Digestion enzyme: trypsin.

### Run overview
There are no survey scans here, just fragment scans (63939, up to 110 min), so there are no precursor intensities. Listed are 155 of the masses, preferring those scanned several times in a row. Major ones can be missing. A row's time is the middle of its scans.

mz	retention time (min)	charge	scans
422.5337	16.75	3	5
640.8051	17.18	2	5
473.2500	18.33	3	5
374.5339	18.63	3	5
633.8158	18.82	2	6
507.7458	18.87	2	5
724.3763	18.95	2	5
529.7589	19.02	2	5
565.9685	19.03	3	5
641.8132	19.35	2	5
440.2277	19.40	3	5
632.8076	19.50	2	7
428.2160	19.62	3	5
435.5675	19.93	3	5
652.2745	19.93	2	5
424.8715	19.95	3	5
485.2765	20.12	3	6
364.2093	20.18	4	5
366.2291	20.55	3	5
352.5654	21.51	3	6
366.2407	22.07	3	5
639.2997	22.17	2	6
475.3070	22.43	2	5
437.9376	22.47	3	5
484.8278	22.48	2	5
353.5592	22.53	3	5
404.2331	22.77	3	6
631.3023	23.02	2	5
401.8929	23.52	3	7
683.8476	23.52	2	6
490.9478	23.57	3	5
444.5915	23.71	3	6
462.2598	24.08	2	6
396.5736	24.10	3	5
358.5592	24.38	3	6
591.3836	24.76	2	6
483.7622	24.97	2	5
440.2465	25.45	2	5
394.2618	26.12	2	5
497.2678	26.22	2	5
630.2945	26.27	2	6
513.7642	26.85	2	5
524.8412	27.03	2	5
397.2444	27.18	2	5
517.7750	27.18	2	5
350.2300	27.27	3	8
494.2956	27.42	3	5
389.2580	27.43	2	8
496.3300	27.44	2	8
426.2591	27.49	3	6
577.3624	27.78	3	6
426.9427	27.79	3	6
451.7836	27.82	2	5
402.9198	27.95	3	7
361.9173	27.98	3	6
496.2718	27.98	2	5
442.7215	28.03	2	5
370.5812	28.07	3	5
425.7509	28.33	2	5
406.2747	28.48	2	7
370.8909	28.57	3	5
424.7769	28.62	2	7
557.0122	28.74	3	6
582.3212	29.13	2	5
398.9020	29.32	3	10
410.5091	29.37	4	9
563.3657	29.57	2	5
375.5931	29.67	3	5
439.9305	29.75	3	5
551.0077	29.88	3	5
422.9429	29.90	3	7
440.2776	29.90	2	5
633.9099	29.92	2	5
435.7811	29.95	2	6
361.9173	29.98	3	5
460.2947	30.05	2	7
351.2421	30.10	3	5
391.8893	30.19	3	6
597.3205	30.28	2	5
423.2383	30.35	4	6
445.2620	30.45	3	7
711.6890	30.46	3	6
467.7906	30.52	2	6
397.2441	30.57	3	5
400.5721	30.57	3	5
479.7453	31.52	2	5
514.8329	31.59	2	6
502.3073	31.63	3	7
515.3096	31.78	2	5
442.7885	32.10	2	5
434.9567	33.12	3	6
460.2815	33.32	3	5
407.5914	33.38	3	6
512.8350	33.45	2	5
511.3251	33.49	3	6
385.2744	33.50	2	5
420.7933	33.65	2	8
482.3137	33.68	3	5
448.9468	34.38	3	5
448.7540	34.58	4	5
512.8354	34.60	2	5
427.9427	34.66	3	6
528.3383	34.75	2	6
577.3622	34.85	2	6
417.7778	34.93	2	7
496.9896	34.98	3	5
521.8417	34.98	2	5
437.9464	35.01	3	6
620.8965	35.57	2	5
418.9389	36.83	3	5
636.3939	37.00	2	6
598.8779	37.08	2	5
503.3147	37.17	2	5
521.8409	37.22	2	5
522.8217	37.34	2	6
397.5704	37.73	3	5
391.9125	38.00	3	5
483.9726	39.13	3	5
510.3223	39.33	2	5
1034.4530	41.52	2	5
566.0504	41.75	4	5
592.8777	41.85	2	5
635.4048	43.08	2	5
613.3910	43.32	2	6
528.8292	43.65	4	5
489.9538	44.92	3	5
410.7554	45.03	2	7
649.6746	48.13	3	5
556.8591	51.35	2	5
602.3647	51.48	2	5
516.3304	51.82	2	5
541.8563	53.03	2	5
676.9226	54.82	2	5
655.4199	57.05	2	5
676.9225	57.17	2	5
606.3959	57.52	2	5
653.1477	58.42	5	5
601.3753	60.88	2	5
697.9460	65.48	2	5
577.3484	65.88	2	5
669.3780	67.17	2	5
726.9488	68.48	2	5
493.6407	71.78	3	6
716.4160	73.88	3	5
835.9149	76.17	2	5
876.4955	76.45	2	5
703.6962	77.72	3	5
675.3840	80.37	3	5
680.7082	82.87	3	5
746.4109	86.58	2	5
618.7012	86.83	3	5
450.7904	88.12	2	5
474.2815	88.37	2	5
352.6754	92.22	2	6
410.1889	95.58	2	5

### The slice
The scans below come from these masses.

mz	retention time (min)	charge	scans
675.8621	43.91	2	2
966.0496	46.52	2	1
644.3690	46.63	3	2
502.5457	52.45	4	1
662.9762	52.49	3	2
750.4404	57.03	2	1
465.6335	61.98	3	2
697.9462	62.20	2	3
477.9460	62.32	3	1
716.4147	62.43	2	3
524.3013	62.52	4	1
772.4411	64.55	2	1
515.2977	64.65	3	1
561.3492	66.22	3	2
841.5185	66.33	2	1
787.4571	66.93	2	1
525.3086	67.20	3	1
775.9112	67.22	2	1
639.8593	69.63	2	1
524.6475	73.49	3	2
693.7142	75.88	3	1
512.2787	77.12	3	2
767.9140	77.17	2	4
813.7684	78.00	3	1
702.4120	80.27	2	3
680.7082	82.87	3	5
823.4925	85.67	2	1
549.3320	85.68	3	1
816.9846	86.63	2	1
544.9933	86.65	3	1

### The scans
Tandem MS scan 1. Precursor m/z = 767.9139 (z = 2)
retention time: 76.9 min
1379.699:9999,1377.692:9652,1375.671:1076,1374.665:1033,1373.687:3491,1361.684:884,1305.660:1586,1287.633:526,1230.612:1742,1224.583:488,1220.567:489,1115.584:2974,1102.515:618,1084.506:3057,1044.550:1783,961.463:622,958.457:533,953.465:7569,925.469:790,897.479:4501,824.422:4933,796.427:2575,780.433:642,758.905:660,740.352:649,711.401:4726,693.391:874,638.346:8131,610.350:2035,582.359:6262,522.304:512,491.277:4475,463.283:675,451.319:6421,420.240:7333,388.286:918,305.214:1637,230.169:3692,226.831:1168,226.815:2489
Top candidate: [+304.2071]-DAFWEMK[+304.2071]
Match confidence: secure
Marked peaks:
- b3, 638.346
- b5, 953.465
- b1, 420.240
- y1, 451.319
- y2, 582.359
- b4, 824.422
- y3, 711.401
- y4, 897.479
- b2, 491.277
- b6, 1084.506
- y6, 1115.584
- a4, 796.427
- a3, 610.350
- y5, 1044.550
- whole tag, 305.214
- y3-18, 693.391
- a5, 925.469
- a2, 463.283
- p-18(2+), 758.905

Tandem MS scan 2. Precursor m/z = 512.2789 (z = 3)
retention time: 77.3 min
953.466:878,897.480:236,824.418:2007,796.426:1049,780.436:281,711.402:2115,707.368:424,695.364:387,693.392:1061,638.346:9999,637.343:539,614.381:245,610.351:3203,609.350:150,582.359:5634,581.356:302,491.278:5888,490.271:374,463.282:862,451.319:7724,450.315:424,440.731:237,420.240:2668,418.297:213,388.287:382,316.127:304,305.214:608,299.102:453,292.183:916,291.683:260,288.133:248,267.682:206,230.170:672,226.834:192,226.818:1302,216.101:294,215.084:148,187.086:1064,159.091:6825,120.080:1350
The same neutral mass as scan 1, in a different charge state and at about the same time. Recurring here: that scan's b2, b3, b4, b5, y1, y2, y3 and y4.
Top candidate: [+304.2071]-DAFWEMK[+304.2071]
Match confidence: secure
Marked peaks:
- b3, 638.346
- y1, 451.319
- Imm-W, 159.091
- b2, 491.278
- y2, 582.359
- a3, 610.351
- b1, 420.240
- y3, 711.402
- b4, 824.418
- Imm-F, 120.080
- y3-18, 693.392
- a4, 796.426
- b5, 953.466
- a2, 463.282
- whole tag, 305.214
- internal-WE, 316.127
- y2(2+), 291.683
- internal-WE-28, 288.133
- y4-17(2+), 440.731
- y4, 897.480

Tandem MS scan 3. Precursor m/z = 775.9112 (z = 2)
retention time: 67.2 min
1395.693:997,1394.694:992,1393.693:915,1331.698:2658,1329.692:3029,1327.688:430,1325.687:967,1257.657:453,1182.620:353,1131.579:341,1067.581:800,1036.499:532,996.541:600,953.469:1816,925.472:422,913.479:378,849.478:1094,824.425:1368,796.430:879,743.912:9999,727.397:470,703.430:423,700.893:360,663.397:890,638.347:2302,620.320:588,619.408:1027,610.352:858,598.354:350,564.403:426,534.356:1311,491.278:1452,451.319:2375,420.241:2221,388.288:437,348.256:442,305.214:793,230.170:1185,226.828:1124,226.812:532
Against scan 2, the neutral mass is about 15.99 Da heavier. The peaks in common include scan 2's b1, b2, b3, b4, b5 and y1. Moved by the same mass: scan 2's y2 to 598.354, y3 to 727.397, y4 to 913.479.
Top candidate: [+304.2071]-DAFWEM[+15.9949]K[+304.2071]
Match confidence: secure
Marked peaks:
- p-64(2+), 743.912
- y1, 451.319
- b3, 638.347
- b1, 420.241
- b5, 953.469
- b2, 491.278
- b4, 824.425
- y2-64, 534.356
- y4-64, 849.478
- y3-64, 663.397
- a4, 796.430
- a3, 610.352
- y6-64, 1067.581
- whole tag, 305.214
- y5-64, 996.541
- b6-64, 1036.499
- y3, 727.397
- a5, 925.472
- y4, 913.479
- y2, 598.354
- y6, 1131.579

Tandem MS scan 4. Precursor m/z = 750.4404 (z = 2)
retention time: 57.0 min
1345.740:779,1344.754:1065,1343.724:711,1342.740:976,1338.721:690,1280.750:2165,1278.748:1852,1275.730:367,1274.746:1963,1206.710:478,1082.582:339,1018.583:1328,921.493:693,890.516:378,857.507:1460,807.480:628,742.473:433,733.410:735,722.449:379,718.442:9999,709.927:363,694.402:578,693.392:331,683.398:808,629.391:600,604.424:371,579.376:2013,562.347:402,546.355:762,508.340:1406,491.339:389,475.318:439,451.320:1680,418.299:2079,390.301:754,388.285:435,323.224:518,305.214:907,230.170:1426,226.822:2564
Top candidate: [+304.2071]-LGAM[+15.9949]LDQK[+304.2071]
Match confidence: secure
Marked peaks:
- p-64(2+), 718.442
- b1, 418.299
- y2, 579.376
- y1, 451.320
- b6-64, 857.507
- y7-64, 1018.583
- whole tag, 305.214
- b3, 546.355
- a1, 390.301
- b6, 921.493
- y4, 807.480
- b4-64, 629.391
- y3, 694.402
- b2, 475.318
- b5-64, 742.473
- y2-17, 562.347
- y7, 1082.582
- b4, 693.392

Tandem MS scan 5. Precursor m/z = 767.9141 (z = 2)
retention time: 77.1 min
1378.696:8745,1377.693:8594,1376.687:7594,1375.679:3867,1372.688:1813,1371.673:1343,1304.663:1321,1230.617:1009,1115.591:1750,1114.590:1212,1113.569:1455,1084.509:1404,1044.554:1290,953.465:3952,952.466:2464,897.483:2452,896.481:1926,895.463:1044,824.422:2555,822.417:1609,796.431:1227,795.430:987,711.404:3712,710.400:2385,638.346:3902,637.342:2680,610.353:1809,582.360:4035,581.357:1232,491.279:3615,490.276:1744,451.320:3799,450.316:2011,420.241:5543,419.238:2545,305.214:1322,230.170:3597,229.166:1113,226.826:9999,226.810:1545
The same precursor as scan 1 and at about the same time. Recurring here: that scan's b5, b6, y1, y2, y3, y4, y5 and y6.
Top candidate: [+304.2071]-DAFWEMK[+304.2071]
Match confidence: secure
Marked peaks:
- b1, 420.241
- y2, 582.360
- b5, 953.465
- b3, 638.346
- y1, 451.320
- y3, 711.404
- b2, 491.279
- b4, 824.422
- y4, 897.483
- a3, 610.353
- y6, 1115.591
- b6, 1084.509
- whole tag, 305.214
- y5, 1044.554
- a4, 796.431

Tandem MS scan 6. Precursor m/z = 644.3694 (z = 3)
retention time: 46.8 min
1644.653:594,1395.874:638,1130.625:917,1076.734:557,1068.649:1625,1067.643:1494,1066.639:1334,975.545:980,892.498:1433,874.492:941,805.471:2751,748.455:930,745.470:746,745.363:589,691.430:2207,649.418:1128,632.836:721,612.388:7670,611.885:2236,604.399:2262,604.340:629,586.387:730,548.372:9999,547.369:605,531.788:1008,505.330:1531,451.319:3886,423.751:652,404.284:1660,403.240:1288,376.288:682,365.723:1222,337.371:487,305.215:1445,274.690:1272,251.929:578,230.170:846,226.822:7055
Top candidate: [+304.2071]-VTVSGGSTSTTTPK[+304.2071]
Match confidence: secure
Marked peaks:
- y2, 548.372
- y1, 451.319
- b6, 805.471
- b3, 604.399
- b4, 691.430
- b1, 404.284
- b2, 505.330
- whole tag, 305.215
- b7, 892.498
- y2(2+), 274.690
- y3, 649.418
- b8-18, 975.545
- b7-18, 874.492
- b5, 748.455
- b3-18, 586.387
- a1, 376.288

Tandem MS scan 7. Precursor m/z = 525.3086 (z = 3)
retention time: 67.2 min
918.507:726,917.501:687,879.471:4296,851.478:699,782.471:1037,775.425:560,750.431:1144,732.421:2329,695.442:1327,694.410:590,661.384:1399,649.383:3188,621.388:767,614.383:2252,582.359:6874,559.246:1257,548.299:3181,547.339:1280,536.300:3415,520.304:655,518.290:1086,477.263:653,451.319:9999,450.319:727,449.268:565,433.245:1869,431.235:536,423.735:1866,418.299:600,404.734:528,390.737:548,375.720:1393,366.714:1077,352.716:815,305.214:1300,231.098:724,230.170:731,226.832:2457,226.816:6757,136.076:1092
Top candidate: [+304.2071]-SGSLTEIMK[+304.2071]
Match confidence: secure
Marked peaks:
- y1, 451.319
- y2, 582.359
- b6, 879.471
- b3, 536.300
- b4, 649.383
- b5-18, 732.421
- y3, 695.442
- whole tag, 305.214
- b5, 750.431
- b3-18, 518.290
- a4, 621.388
- internal-TE, 231.098
- a6, 851.478
- b2, 449.268

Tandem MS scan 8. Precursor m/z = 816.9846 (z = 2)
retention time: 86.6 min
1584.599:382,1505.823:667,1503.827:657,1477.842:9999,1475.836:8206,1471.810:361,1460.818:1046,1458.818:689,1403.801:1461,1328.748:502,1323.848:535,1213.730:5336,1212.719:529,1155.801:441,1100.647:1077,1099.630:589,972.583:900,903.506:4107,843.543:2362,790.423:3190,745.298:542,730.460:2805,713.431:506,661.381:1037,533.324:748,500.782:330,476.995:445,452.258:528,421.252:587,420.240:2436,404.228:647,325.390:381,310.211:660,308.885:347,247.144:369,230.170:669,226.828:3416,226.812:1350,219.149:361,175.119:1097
Top candidate: [+304.2071]-DLQEIPVIFVR
Match confidence: secure
Marked peaks:
- y10, 1213.730
- b5, 903.506
- b4, 790.423
- y6, 730.460
- b1, 420.240
- y7, 843.543
- y1, 175.119
- y9, 1100.647
- b3, 661.381
- y8, 972.583
- b2, 533.324
- internal-IPV, 310.211
- y3-17, 404.228
- b7, 1099.630
- y3, 421.252
- b8, 1212.719
- y6-17, 713.431
- internal-FV, 247.144
- internal-FV-28, 219.149

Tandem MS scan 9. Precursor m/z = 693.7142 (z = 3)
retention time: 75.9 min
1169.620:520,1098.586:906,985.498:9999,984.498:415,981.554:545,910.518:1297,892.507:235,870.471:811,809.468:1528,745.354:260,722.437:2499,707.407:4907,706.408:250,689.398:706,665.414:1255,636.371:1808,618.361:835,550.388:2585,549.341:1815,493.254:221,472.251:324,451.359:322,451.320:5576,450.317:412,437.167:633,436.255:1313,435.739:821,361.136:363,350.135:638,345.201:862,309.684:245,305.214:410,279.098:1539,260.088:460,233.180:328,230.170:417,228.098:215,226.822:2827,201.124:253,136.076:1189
Top candidate: [+304.2071]-MISAYDIATSGDVK[+304.2071]
Match confidence: secure
Marked peaks:
- b6, 985.498
- y1, 451.320
- b4, 707.407
- y2, 550.388
- y4, 722.437
- b2, 549.341
- b3, 636.371
- internal-YD, 279.098
- y5, 809.468
- b1, 436.255
- y6, 910.518
- y3, 665.414
- Imm-Y, 136.076
- b7, 1098.586
- b3-18, 618.361
- b5, 870.471
- b4-18, 689.398
- internal-AYD, 350.135
- internal-SAYD, 437.167
- y7, 981.554
- b8, 1169.620
- internal-SGD, 260.088
- whole tag, 305.214
- internal-TSGD, 361.136
- internal-IS, 201.124
- y6-18, 892.507

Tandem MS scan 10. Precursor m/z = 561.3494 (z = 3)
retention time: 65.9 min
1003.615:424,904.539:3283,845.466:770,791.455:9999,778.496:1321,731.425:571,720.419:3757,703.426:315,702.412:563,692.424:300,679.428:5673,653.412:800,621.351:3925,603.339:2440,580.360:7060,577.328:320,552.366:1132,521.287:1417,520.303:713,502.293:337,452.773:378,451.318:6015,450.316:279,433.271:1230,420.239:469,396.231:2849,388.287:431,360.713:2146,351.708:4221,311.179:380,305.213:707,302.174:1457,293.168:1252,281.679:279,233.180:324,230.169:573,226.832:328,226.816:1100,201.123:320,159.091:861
Top candidate: [+304.2071]-QSTVALVVEK[+304.2071]
Match confidence: secure
Marked peaks:
- b5, 791.455
- y2, 580.360
- y1, 451.318
- y3, 679.428
- b3, 621.351
- b4, 720.419
- b6, 904.539
- b3-18, 603.339
- y4, 778.496
- b1, 433.271
- b2, 520.303
- whole tag, 305.213
- b4-18, 702.412
- b7, 1003.615
- b2-18, 502.293
- internal-TV, 201.123
- a4, 692.424
- y2-18(2+), 281.679

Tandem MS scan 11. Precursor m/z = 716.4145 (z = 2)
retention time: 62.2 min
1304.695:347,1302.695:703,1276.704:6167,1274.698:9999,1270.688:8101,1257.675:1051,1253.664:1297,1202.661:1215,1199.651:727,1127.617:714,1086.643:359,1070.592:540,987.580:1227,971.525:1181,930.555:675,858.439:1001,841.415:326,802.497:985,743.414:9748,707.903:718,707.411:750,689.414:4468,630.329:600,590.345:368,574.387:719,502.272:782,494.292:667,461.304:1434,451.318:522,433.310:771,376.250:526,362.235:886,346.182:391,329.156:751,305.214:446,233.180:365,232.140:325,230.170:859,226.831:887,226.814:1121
Top candidate: [+304.2071]-GVLDLQGVNGR
Match confidence: secure
Marked peaks:
- y7, 743.414
- b4, 689.414
- b2, 461.304
- b7, 987.580
- y9, 971.525
- y8, 858.439
- b5, 802.497
- b1, 362.235
- y5, 502.272
- a2, 433.310
- y3-17, 329.156
- p-18(2+), 707.411
- b3, 574.387
- p-17(2+), 707.903
- b6, 930.555
- y6, 630.329
- y10, 1070.592
- whole tag, 305.214
- y3, 346.182
- b8, 1086.643
- y8-17, 841.415
- y2, 232.140

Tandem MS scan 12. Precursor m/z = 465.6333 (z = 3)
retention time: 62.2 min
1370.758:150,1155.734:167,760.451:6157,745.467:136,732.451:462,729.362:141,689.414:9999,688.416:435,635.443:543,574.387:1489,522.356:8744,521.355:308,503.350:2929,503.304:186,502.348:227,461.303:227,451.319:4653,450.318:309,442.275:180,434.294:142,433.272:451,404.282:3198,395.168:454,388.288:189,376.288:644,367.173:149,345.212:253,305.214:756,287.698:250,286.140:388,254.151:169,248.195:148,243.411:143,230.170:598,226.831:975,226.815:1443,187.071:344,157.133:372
Top candidate: [+304.2071]-VVADAIAK[+304.2071]
Match confidence: secure
Marked peaks:
- b4, 689.414
- y2, 522.356
- b5, 760.451
- y1, 451.319
- b1, 404.282
- b2, 503.350
- b3, 574.387
- whole tag, 305.214
- a1, 376.288
- y3, 635.443
- a5, 732.451
- internal-VAD, 286.140
- internal-AD, 187.071
- y1-17, 434.294

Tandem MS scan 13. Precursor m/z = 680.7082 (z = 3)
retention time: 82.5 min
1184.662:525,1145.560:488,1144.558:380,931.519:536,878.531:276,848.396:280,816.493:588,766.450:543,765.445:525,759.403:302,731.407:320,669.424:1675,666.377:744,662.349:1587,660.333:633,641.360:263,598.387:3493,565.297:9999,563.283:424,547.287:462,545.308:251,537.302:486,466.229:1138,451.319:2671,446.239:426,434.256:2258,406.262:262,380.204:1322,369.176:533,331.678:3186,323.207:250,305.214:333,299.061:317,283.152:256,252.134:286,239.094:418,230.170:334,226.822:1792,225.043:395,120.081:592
Top candidate: [+304.2071]-EMPPPPGVDFAFK[+304.2071]
Match confidence: secure
Marked peaks:
- b2, 565.297
- y2, 598.387
- y1, 451.319
- b1, 434.256
- y3, 669.424
- b3, 662.349
- internal-PPGVD, 466.229
- Imm-F, 120.081
- y4, 816.493
- y5, 931.519
- internal-PGVD, 369.176
- y8, 1184.662
- a2, 537.302
- b2-18, 547.287
- internal-PPPPG, 446.239
- internal-PPPGVD, 563.283
- whole tag, 305.214
- a4, 731.407
- b4, 759.403
- internal-PPG, 252.134
- y9(2+), 641.360
- a1, 406.262
- internal-PPPPGV, 545.308

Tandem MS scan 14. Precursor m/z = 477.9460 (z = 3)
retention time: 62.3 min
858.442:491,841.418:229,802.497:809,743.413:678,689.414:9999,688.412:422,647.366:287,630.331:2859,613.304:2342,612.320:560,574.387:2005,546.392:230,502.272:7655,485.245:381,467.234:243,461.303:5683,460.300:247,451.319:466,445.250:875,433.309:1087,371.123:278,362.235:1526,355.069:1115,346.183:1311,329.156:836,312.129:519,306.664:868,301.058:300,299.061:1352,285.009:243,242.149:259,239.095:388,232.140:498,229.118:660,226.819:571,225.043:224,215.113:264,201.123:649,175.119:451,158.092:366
The same neutral mass as scan 11, at another charge and at about the same time. The peaks in common include that scan's b4, b5, y2, y3, y5, y6, y7 and y8.
Top candidate: [+304.2071]-GVLDLQGVNGR
Match confidence: secure
Marked peaks:
- b4, 689.414
- y5, 502.272
- b2, 461.303
- y6, 630.331
- y6-17, 613.304
- b3, 574.387
- b1, 362.235
- y3, 346.183
- a2, 433.309
- y4, 445.250
- y3-17, 329.156
- b5, 802.497
- y7, 743.413
- internal-LD, 229.118
- internal-LD-28, 201.123
- y2, 232.140
- y8, 858.442
- y1, 175.119
- y5-17, 485.245
- y1-17, 158.092
- y2-17, 215.113
- internal-LQ, 242.149
- a3, 546.392
- y8-17, 841.418

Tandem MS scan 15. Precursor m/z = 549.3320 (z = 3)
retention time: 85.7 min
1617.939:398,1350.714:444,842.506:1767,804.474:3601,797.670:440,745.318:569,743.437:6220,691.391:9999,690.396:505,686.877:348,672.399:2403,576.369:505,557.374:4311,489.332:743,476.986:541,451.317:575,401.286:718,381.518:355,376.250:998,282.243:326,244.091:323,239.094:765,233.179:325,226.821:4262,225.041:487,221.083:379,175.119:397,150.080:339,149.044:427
Top candidate: [+304.2071]-AISDLVADGVLIR
Match confidence: secure
Marked peaks:
- b4, 691.391
- y7, 743.437
- y5, 557.374
- b5, 804.474
- y6, 672.399
- y8, 842.506
- b1, 376.250
- b2, 489.332
- y3, 401.286
- b3, 576.369
- y1, 175.119
- internal-ADG, 244.091

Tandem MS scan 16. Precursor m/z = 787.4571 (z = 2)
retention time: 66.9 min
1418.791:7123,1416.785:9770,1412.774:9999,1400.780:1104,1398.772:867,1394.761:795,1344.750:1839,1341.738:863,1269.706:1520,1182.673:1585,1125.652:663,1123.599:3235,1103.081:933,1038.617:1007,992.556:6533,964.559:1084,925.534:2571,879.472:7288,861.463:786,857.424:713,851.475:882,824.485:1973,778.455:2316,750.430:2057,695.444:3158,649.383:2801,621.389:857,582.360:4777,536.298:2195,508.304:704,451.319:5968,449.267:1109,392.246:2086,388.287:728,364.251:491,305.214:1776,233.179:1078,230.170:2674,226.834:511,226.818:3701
The same neutral mass as scan 7, at another charge and at about the same time. Shared peaks include that scan's b2, b3, b4, b5, b6, y1, y2 and y3.
Top candidate: [+304.2071]-SGSLTEIMK[+304.2071]
Match confidence: secure
Marked peaks:
- b6, 879.472
- b7, 992.556
- y1, 451.319
- y2, 582.360
- b8, 1123.599
- y3, 695.444
- b4, 649.383
- y5, 925.534
- p-18(2+), 778.455
- b3, 536.298
- b1, 392.246
- b5, 750.430
- y4, 824.485
- whole tag, 305.214
- y8, 1182.673
- b2, 449.267
- a7, 964.559
- y6, 1038.617
- a6, 851.475
- a4, 621.389
- b6-18, 861.463
- a3, 508.304
- y7, 1125.652
- a1, 364.251

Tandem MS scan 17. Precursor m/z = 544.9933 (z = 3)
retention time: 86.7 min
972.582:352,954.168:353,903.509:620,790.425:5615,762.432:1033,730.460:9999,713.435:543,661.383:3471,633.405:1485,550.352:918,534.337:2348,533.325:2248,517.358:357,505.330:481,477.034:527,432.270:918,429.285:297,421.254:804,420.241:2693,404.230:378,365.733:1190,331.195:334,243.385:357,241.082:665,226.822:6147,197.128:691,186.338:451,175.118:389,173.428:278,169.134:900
The same neutral mass as scan 8, in a different charge state and at about the same time. Recurring here: scan 8's b2, b3, b4, b5, y1, y3, y6 and y8.
Top candidate: [+304.2071]-DLQEIPVIFVR
Match confidence: secure
Marked peaks:
- y6, 730.460
- b4, 790.425
- b3, 661.383
- b1, 420.241
- y4, 534.337
- b2, 533.325
- y5, 633.405
- y6(2+), 365.733
- a4, 762.432
- internal-PV-28, 169.134
- y3, 421.254
- internal-PV, 197.128
- b5, 903.509
- y6-17, 713.435
- a2, 505.330
- y1, 175.118
- y3-17, 404.230
- y8, 972.582

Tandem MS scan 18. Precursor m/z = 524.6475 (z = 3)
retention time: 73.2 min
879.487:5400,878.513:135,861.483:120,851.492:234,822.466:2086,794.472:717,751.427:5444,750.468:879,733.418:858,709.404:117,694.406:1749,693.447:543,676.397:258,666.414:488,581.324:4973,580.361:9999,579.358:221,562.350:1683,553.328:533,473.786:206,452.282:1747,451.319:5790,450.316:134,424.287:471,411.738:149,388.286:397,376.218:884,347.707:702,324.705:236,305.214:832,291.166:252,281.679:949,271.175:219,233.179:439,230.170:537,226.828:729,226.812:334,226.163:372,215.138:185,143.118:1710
Top candidate: [+304.2071]-FELGAGIEK[+304.2071]
Match confidence: secure
Marked peaks:
- y2, 580.361
- y1, 451.319
- b4, 751.427
- b6, 879.487
- b2, 581.324
- b5, 822.466
- b3, 694.406
- b1, 452.282
- y2-18, 562.350
- y2-18(2+), 281.679
- y4, 750.468
- b4-18, 733.418
- whole tag, 305.214
- a5, 794.472
- y3, 693.447
- a2, 553.328
- a3, 666.414
- a1, 424.287
- y1(2+), 226.163
- b3-18, 676.397
- a6, 851.492
- b6-18, 861.483

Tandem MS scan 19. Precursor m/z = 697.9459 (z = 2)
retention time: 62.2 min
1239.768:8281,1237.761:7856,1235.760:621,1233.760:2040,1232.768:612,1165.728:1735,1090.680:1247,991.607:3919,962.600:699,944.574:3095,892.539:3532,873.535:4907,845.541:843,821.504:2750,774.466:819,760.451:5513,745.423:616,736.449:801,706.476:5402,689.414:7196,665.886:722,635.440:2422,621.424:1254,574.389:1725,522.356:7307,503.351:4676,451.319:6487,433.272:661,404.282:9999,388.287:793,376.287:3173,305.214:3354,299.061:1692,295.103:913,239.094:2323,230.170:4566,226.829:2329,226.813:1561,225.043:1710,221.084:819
The same neutral mass as scan 12, at another charge and at about the same time. The peaks in common include that scan's b1, b2, b3, b4, b5, y1, y2 and y3.
Top candidate: [+304.2071]-VVADAIAK[+304.2071]
Match confidence: secure
Marked peaks:
- b1, 404.282
- y2, 522.356
- b4, 689.414
- y1, 451.319
- b5, 760.451
- y4, 706.476
- b6, 873.535
- b2, 503.351
- y7, 991.607
- y6, 892.539
- whole tag, 305.214
- a1, 376.287
- b7, 944.574
- y5, 821.504
- y3, 635.440
- b3, 574.389
- a6, 845.541

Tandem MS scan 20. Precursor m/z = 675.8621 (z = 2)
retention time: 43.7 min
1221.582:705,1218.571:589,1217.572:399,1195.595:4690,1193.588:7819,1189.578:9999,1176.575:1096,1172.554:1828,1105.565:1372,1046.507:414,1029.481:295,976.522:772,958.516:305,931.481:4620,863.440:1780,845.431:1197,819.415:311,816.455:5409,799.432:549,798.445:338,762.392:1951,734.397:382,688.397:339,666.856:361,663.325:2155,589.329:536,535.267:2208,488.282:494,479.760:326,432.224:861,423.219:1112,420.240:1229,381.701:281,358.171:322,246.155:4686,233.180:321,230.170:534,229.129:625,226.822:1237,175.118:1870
Top candidate: [+304.2071]-DDQVTLEAR
Match confidence: secure
Marked peaks:
- y7, 816.455
- y2, 246.155
- y8, 931.481
- b2, 535.267
- b3, 663.325
- b4, 762.392
- y1, 175.118
- b5, 863.440
- b7, 1105.565
- b1, 420.240
- b5-18, 845.431
- b6, 976.522
- y2-17, 229.129
- y7-17, 799.432
- y5, 589.329
- y4, 488.282
- a4, 734.397
- p-18(2+), 666.856
- y6, 688.397
- y7-18, 798.445
- y3-17, 358.171
- b6-18, 958.516

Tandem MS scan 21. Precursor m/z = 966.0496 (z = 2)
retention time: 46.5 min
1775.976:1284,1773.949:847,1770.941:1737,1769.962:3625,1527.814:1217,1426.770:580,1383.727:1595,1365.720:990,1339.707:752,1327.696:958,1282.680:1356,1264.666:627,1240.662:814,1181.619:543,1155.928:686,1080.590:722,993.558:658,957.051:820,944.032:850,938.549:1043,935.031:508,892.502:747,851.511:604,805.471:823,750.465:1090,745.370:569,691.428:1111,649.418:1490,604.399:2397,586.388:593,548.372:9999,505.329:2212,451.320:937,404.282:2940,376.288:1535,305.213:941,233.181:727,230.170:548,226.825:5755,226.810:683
The same neutral mass as scan 6, at another charge and at about the same time. Shared peaks include scan 6's b2, b3, b4, b6, b7, y1, y2 and y3.
Top candidate: [+304.2071]-VTVSGGSTSTTTPK[+304.2071]
Match confidence: secure
Marked peaks:
- y2, 548.372
- b1, 404.282
- b3, 604.399
- b2, 505.329
- b12, 1383.727
- a1, 376.288
- y3, 649.418
- b11, 1282.680
- y13, 1527.814
- b4, 691.428
- y4, 750.465
- y6, 938.549
- b12-18, 1365.720
- y11, 1327.696
- whole tag, 305.213
- y1, 451.320
- b6, 805.471
- p-18(2+), 957.051
- y10, 1240.662
- b7, 892.502
- b9, 1080.590
- b8, 993.558
- b11-18, 1264.666
- y5, 851.511
- b3-18, 586.388
- y12, 1426.770
- b10, 1181.619

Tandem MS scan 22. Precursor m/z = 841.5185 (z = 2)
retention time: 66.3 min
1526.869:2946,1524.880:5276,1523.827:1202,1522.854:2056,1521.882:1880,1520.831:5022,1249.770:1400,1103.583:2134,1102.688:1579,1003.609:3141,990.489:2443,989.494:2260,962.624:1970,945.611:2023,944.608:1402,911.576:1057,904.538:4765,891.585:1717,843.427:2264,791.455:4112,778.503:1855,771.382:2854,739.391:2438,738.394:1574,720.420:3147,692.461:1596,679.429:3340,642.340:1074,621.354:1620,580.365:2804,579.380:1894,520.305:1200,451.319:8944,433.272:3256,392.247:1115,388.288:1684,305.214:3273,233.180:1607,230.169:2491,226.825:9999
The same neutral mass as scan 10, at another charge and at about the same time. The peaks in common include scan 10's b4, b5, b6, b7, y1, y2, y3 and y4.
Top candidate: [+304.2071]-QSTVALVVEK[+304.2071]
Match confidence: secure
Marked peaks:
- y1, 451.319
- b6, 904.538
- b5, 791.455
- y3, 679.429
- whole tag, 305.214
- b1, 433.272
- b4, 720.420
- b7, 1003.609
- y2, 580.365
- y6, 962.624
- y4, 778.503
- y5, 891.585
- b3, 621.354
- b8, 1102.688
- y6-18, 944.608
- y9, 1249.770
- b2, 520.305

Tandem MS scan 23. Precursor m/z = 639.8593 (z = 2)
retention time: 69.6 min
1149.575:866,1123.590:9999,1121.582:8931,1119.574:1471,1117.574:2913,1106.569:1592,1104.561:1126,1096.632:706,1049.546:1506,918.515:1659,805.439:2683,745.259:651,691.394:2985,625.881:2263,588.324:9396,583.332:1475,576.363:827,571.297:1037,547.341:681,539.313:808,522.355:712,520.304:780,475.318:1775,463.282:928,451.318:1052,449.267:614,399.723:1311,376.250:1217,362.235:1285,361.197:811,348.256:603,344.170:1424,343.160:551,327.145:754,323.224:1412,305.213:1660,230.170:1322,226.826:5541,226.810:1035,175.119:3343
Top candidate: [+304.2071]-ASIDNLWR
Match confidence: secure
Marked peaks:
- y4, 588.324
- y1, 175.119
- b4, 691.394
- b5, 805.439
- whole tag, 305.213
- b6, 918.515
- y2-17, 344.170
- b1, 376.250
- y4-17, 571.297
- b2, 463.282
- b3, 576.363
- y2, 361.197
- a1, 348.256
- internal-IDN, 343.160

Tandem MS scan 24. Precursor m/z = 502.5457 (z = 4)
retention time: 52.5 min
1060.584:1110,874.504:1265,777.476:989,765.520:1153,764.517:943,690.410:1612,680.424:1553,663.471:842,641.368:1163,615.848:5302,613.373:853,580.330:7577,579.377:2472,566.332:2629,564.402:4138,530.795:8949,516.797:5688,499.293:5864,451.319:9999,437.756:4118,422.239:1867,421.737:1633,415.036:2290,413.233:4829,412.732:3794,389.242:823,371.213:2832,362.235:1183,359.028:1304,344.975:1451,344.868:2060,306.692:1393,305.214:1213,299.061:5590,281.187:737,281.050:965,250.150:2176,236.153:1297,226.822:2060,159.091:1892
Top candidate: [+304.2071]-RVEGQWVAPTQK[+304.2071]
Match confidence: secure
Marked peaks:
- y1, 451.319
- b6(2+), 530.795
- b7(2+), 580.330
- b8(2+), 615.848
- b5(2+), 437.756
- y2, 579.377
- Imm-W, 159.091
- y3, 680.424
- b5, 874.504
- whole tag, 305.214
- b6, 1060.584
- y4, 777.476
- y4(2+), 389.242

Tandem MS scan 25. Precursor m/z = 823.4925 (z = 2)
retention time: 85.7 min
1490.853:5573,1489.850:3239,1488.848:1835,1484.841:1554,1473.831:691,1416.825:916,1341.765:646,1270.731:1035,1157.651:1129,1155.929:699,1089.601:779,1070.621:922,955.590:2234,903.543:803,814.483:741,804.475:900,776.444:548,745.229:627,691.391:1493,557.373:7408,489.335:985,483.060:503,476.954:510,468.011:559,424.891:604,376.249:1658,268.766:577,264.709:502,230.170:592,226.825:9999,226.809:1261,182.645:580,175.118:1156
The same neutral mass as scan 15, in a different charge state and at about the same time. Shared peaks include scan 15's b1, b2, b4, b5, y1 and y5.
Top candidate: [+304.2071]-AISDLVADGVLIR
Match confidence: secure
Marked peaks:
- y5, 557.373
- y9, 955.590
- b1, 376.249
- b4, 691.391
- y1, 175.118
- y11, 1157.651
- y12, 1270.731
- b2, 489.335
- y10, 1070.621
- b5, 804.475
- b6, 903.543
- b8, 1089.601
- p-18(2+), 814.483

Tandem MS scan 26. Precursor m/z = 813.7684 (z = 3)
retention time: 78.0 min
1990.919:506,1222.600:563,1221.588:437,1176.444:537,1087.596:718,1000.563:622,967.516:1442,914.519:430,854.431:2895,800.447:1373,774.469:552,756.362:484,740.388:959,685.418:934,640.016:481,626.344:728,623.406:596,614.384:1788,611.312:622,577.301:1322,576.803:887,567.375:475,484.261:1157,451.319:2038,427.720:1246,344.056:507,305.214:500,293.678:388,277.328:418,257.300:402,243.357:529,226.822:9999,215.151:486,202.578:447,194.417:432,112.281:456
Top candidate: [+304.2071]-SSFNNINASISSIN[+0.9840]AYK[+304.2071]
Match confidence: secure
Marked peaks:
- b5, 854.431
- y1, 451.319
- y2, 614.384
- b6, 967.516
- y4, 800.447
- b4, 740.388
- y3, 685.418
- b3, 626.344
- y7, 1087.596
- y6, 1000.563
- b9-17, 1222.600
- whole tag, 305.214

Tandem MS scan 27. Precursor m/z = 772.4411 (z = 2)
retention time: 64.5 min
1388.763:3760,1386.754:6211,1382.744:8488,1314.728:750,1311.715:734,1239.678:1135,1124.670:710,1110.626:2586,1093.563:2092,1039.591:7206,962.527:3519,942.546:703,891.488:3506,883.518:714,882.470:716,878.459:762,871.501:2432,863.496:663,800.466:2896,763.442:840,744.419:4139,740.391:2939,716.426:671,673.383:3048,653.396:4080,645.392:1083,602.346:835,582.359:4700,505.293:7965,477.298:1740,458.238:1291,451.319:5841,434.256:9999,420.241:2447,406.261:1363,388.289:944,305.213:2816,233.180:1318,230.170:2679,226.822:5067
Top candidate: [+304.2071]-EAPAAFAMK[+304.2071]
Match confidence: secure
Marked peaks:
- b1, 434.256
- b2, 505.293
- y7, 1039.591
- y1, 451.319
- y2, 582.359
- b5, 744.419
- y3, 653.396
- b7, 962.527
- b6, 891.488
- b4, 673.383
- y4, 800.466
- whole tag, 305.213
- y8, 1110.626
- y5, 871.501
- b8, 1093.563
- a2, 477.298
- a1, 406.261
- internal-PAAFA, 458.238
- a4, 645.392
- p-18(2+), 763.442
- b3, 602.346
- y6, 942.546
- a5, 716.426
- a6, 863.496

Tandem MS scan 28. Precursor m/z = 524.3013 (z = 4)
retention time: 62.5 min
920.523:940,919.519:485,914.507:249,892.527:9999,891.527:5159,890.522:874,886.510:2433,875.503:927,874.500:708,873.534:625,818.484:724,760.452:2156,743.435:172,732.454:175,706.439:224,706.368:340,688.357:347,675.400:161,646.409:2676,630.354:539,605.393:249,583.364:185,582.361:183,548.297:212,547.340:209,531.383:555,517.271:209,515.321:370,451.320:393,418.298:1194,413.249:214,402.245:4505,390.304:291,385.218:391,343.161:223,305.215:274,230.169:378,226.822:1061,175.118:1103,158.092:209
Top candidate: [+304.2071]-GEGASLYAVVHTGPK[+304.2071]
Match confidence: probable
Marked peaks:
- y1, 451.320
- b5-18, 688.357
- b5, 706.368
- whole tag, 305.215
- y3, 605.393
- y4, 706.439
- y5-18(2+), 413.249
- b3, 548.297

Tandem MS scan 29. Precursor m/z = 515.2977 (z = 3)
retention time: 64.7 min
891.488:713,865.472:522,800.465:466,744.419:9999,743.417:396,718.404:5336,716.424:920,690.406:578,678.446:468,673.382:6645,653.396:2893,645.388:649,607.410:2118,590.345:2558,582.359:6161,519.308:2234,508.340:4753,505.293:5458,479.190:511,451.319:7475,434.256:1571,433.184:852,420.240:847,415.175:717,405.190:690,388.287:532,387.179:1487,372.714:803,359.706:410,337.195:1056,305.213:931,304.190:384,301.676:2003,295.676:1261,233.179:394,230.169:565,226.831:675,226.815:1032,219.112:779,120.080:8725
Same neutral mass as scan 27, at another charge and at about the same time. Shared peaks include scan 27's b2, b4, b5, b6, y1, y2, y3 and y4.
Top candidate: [+304.2071]-EAPAAFAMK[+304.2071]
Match confidence: secure
Marked peaks:
- b5, 744.419
- Imm-F, 120.080
- y1, 451.319
- b4, 673.382
- y2, 582.359
- b2, 505.293
- y3, 653.396
- b1, 434.256
- whole tag, 305.213
- a5, 716.424
- internal-AF, 219.112
- b6, 891.488
- a4, 645.388
- y4, 800.465
Likely also present: [+304.2071]-DVAQFAVGK[+304.2071], 3+, precursor 514.98. Ions: y2 508.340, b2 519.308, b3 590.345, y3 607.410, y4 678.446, b4 718.404, b5 865.472

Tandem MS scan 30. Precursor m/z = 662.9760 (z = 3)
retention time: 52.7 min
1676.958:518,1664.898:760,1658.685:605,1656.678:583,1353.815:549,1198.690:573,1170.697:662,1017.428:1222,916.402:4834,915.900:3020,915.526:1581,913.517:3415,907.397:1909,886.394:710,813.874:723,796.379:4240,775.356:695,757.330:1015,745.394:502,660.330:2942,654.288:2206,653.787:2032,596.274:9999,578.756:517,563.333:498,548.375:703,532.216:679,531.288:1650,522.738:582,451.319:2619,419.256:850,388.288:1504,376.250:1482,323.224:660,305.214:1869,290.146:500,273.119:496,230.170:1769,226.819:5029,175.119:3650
Top candidate: [+304.2071]-NFDN[+0.9840]MREDEGLADR
Match confidence: secure
Marked peaks:
- y10(2+), 596.274
- b4, 796.379
- y1, 175.119
- y6, 660.330
- y11(2+) isotope, 654.288
- y11(2+), 653.787
- whole tag, 305.214
- y5, 531.288
- b10(2+), 757.330
- b1, 419.256
- b11(2+), 813.874
- y8-18, 886.394
- y7, 775.356
- internal-N[+0.9840]MRE, 532.216
- y2, 290.146
- y2-17, 273.119

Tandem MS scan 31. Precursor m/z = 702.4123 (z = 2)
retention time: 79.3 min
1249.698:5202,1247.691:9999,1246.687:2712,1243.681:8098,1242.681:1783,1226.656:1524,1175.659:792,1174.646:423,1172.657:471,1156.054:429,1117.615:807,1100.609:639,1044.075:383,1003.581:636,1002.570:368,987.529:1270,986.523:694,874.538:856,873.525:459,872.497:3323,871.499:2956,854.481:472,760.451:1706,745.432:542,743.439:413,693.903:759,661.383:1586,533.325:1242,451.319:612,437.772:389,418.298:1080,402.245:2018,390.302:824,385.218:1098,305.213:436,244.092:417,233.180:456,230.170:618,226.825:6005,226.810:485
Top candidate: [+304.2071]-IDQVLENIR
Match confidence: secure
Marked peaks:
- y7, 871.499
- y3, 402.245
- b4, 760.451
- b3, 661.383
- b2, 533.325
- y3-17, 385.218
- b1, 418.298
- a1, 390.302
- p-17(2+), 693.903
- y8, 986.523
- whole tag, 305.213
- y6, 743.439
- b6, 1002.570

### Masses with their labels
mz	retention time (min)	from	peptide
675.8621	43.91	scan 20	[+304.2071]-DDQVTLEAR
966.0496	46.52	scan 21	[+304.2071]-VTVSGGSTSTTTPK[+304.2071]
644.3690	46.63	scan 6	[+304.2071]-VTVSGGSTSTTTPK[+304.2071]
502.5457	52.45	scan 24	[+304.2071]-RVEGQWVAPTQK[+304.2071]
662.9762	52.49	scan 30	[+304.2071]-NFDN[+0.9840]MREDEGLADR
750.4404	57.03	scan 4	[+304.2071]-LGAM[+15.9949]LDQK[+304.2071]
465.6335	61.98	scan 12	[+304.2071]-VVADAIAK[+304.2071]
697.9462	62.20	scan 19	[+304.2071]-VVADAIAK[+304.2071]
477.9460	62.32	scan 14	[+304.2071]-GVLDLQGVNGR
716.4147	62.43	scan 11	[+304.2071]-GVLDLQGVNGR
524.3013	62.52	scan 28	[+304.2071]-GEGASLYAVVHTGPK[+304.2071]
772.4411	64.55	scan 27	[+304.2071]-EAPAAFAMK[+304.2071]
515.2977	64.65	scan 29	[+304.2071]-EAPAAFAMK[+304.2071]
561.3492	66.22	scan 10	[+304.2071]-QSTVALVVEK[+304.2071]
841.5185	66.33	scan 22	[+304.2071]-QSTVALVVEK[+304.2071]
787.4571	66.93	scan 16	[+304.2071]-SGSLTEIMK[+304.2071]
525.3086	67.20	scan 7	[+304.2071]-SGSLTEIMK[+304.2071]
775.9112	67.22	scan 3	[+304.2071]-DAFWEM[+15.9949]K[+304.2071]
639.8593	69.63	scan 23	[+304.2071]-ASIDNLWR
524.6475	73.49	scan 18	[+304.2071]-FELGAGIEK[+304.2071]
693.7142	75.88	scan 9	[+304.2071]-MISAYDIATSGDVK[+304.2071]
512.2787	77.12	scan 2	[+304.2071]-DAFWEMK[+304.2071]
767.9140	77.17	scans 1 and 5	[+304.2071]-DAFWEMK[+304.2071]
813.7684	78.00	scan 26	[+304.2071]-SSFNNINASISSIN[+0.9840]AYK[+304.2071]
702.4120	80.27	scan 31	[+304.2071]-IDQVLENIR
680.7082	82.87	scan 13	[+304.2071]-EMPPPPGVDFAFK[+304.2071]
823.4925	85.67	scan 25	[+304.2071]-AISDLVADGVLIR
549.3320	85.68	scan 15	[+304.2071]-AISDLVADGVLIR
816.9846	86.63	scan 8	[+304.2071]-DLQEIPVIFVR
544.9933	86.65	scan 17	[+304.2071]-DLQEIPVIFVR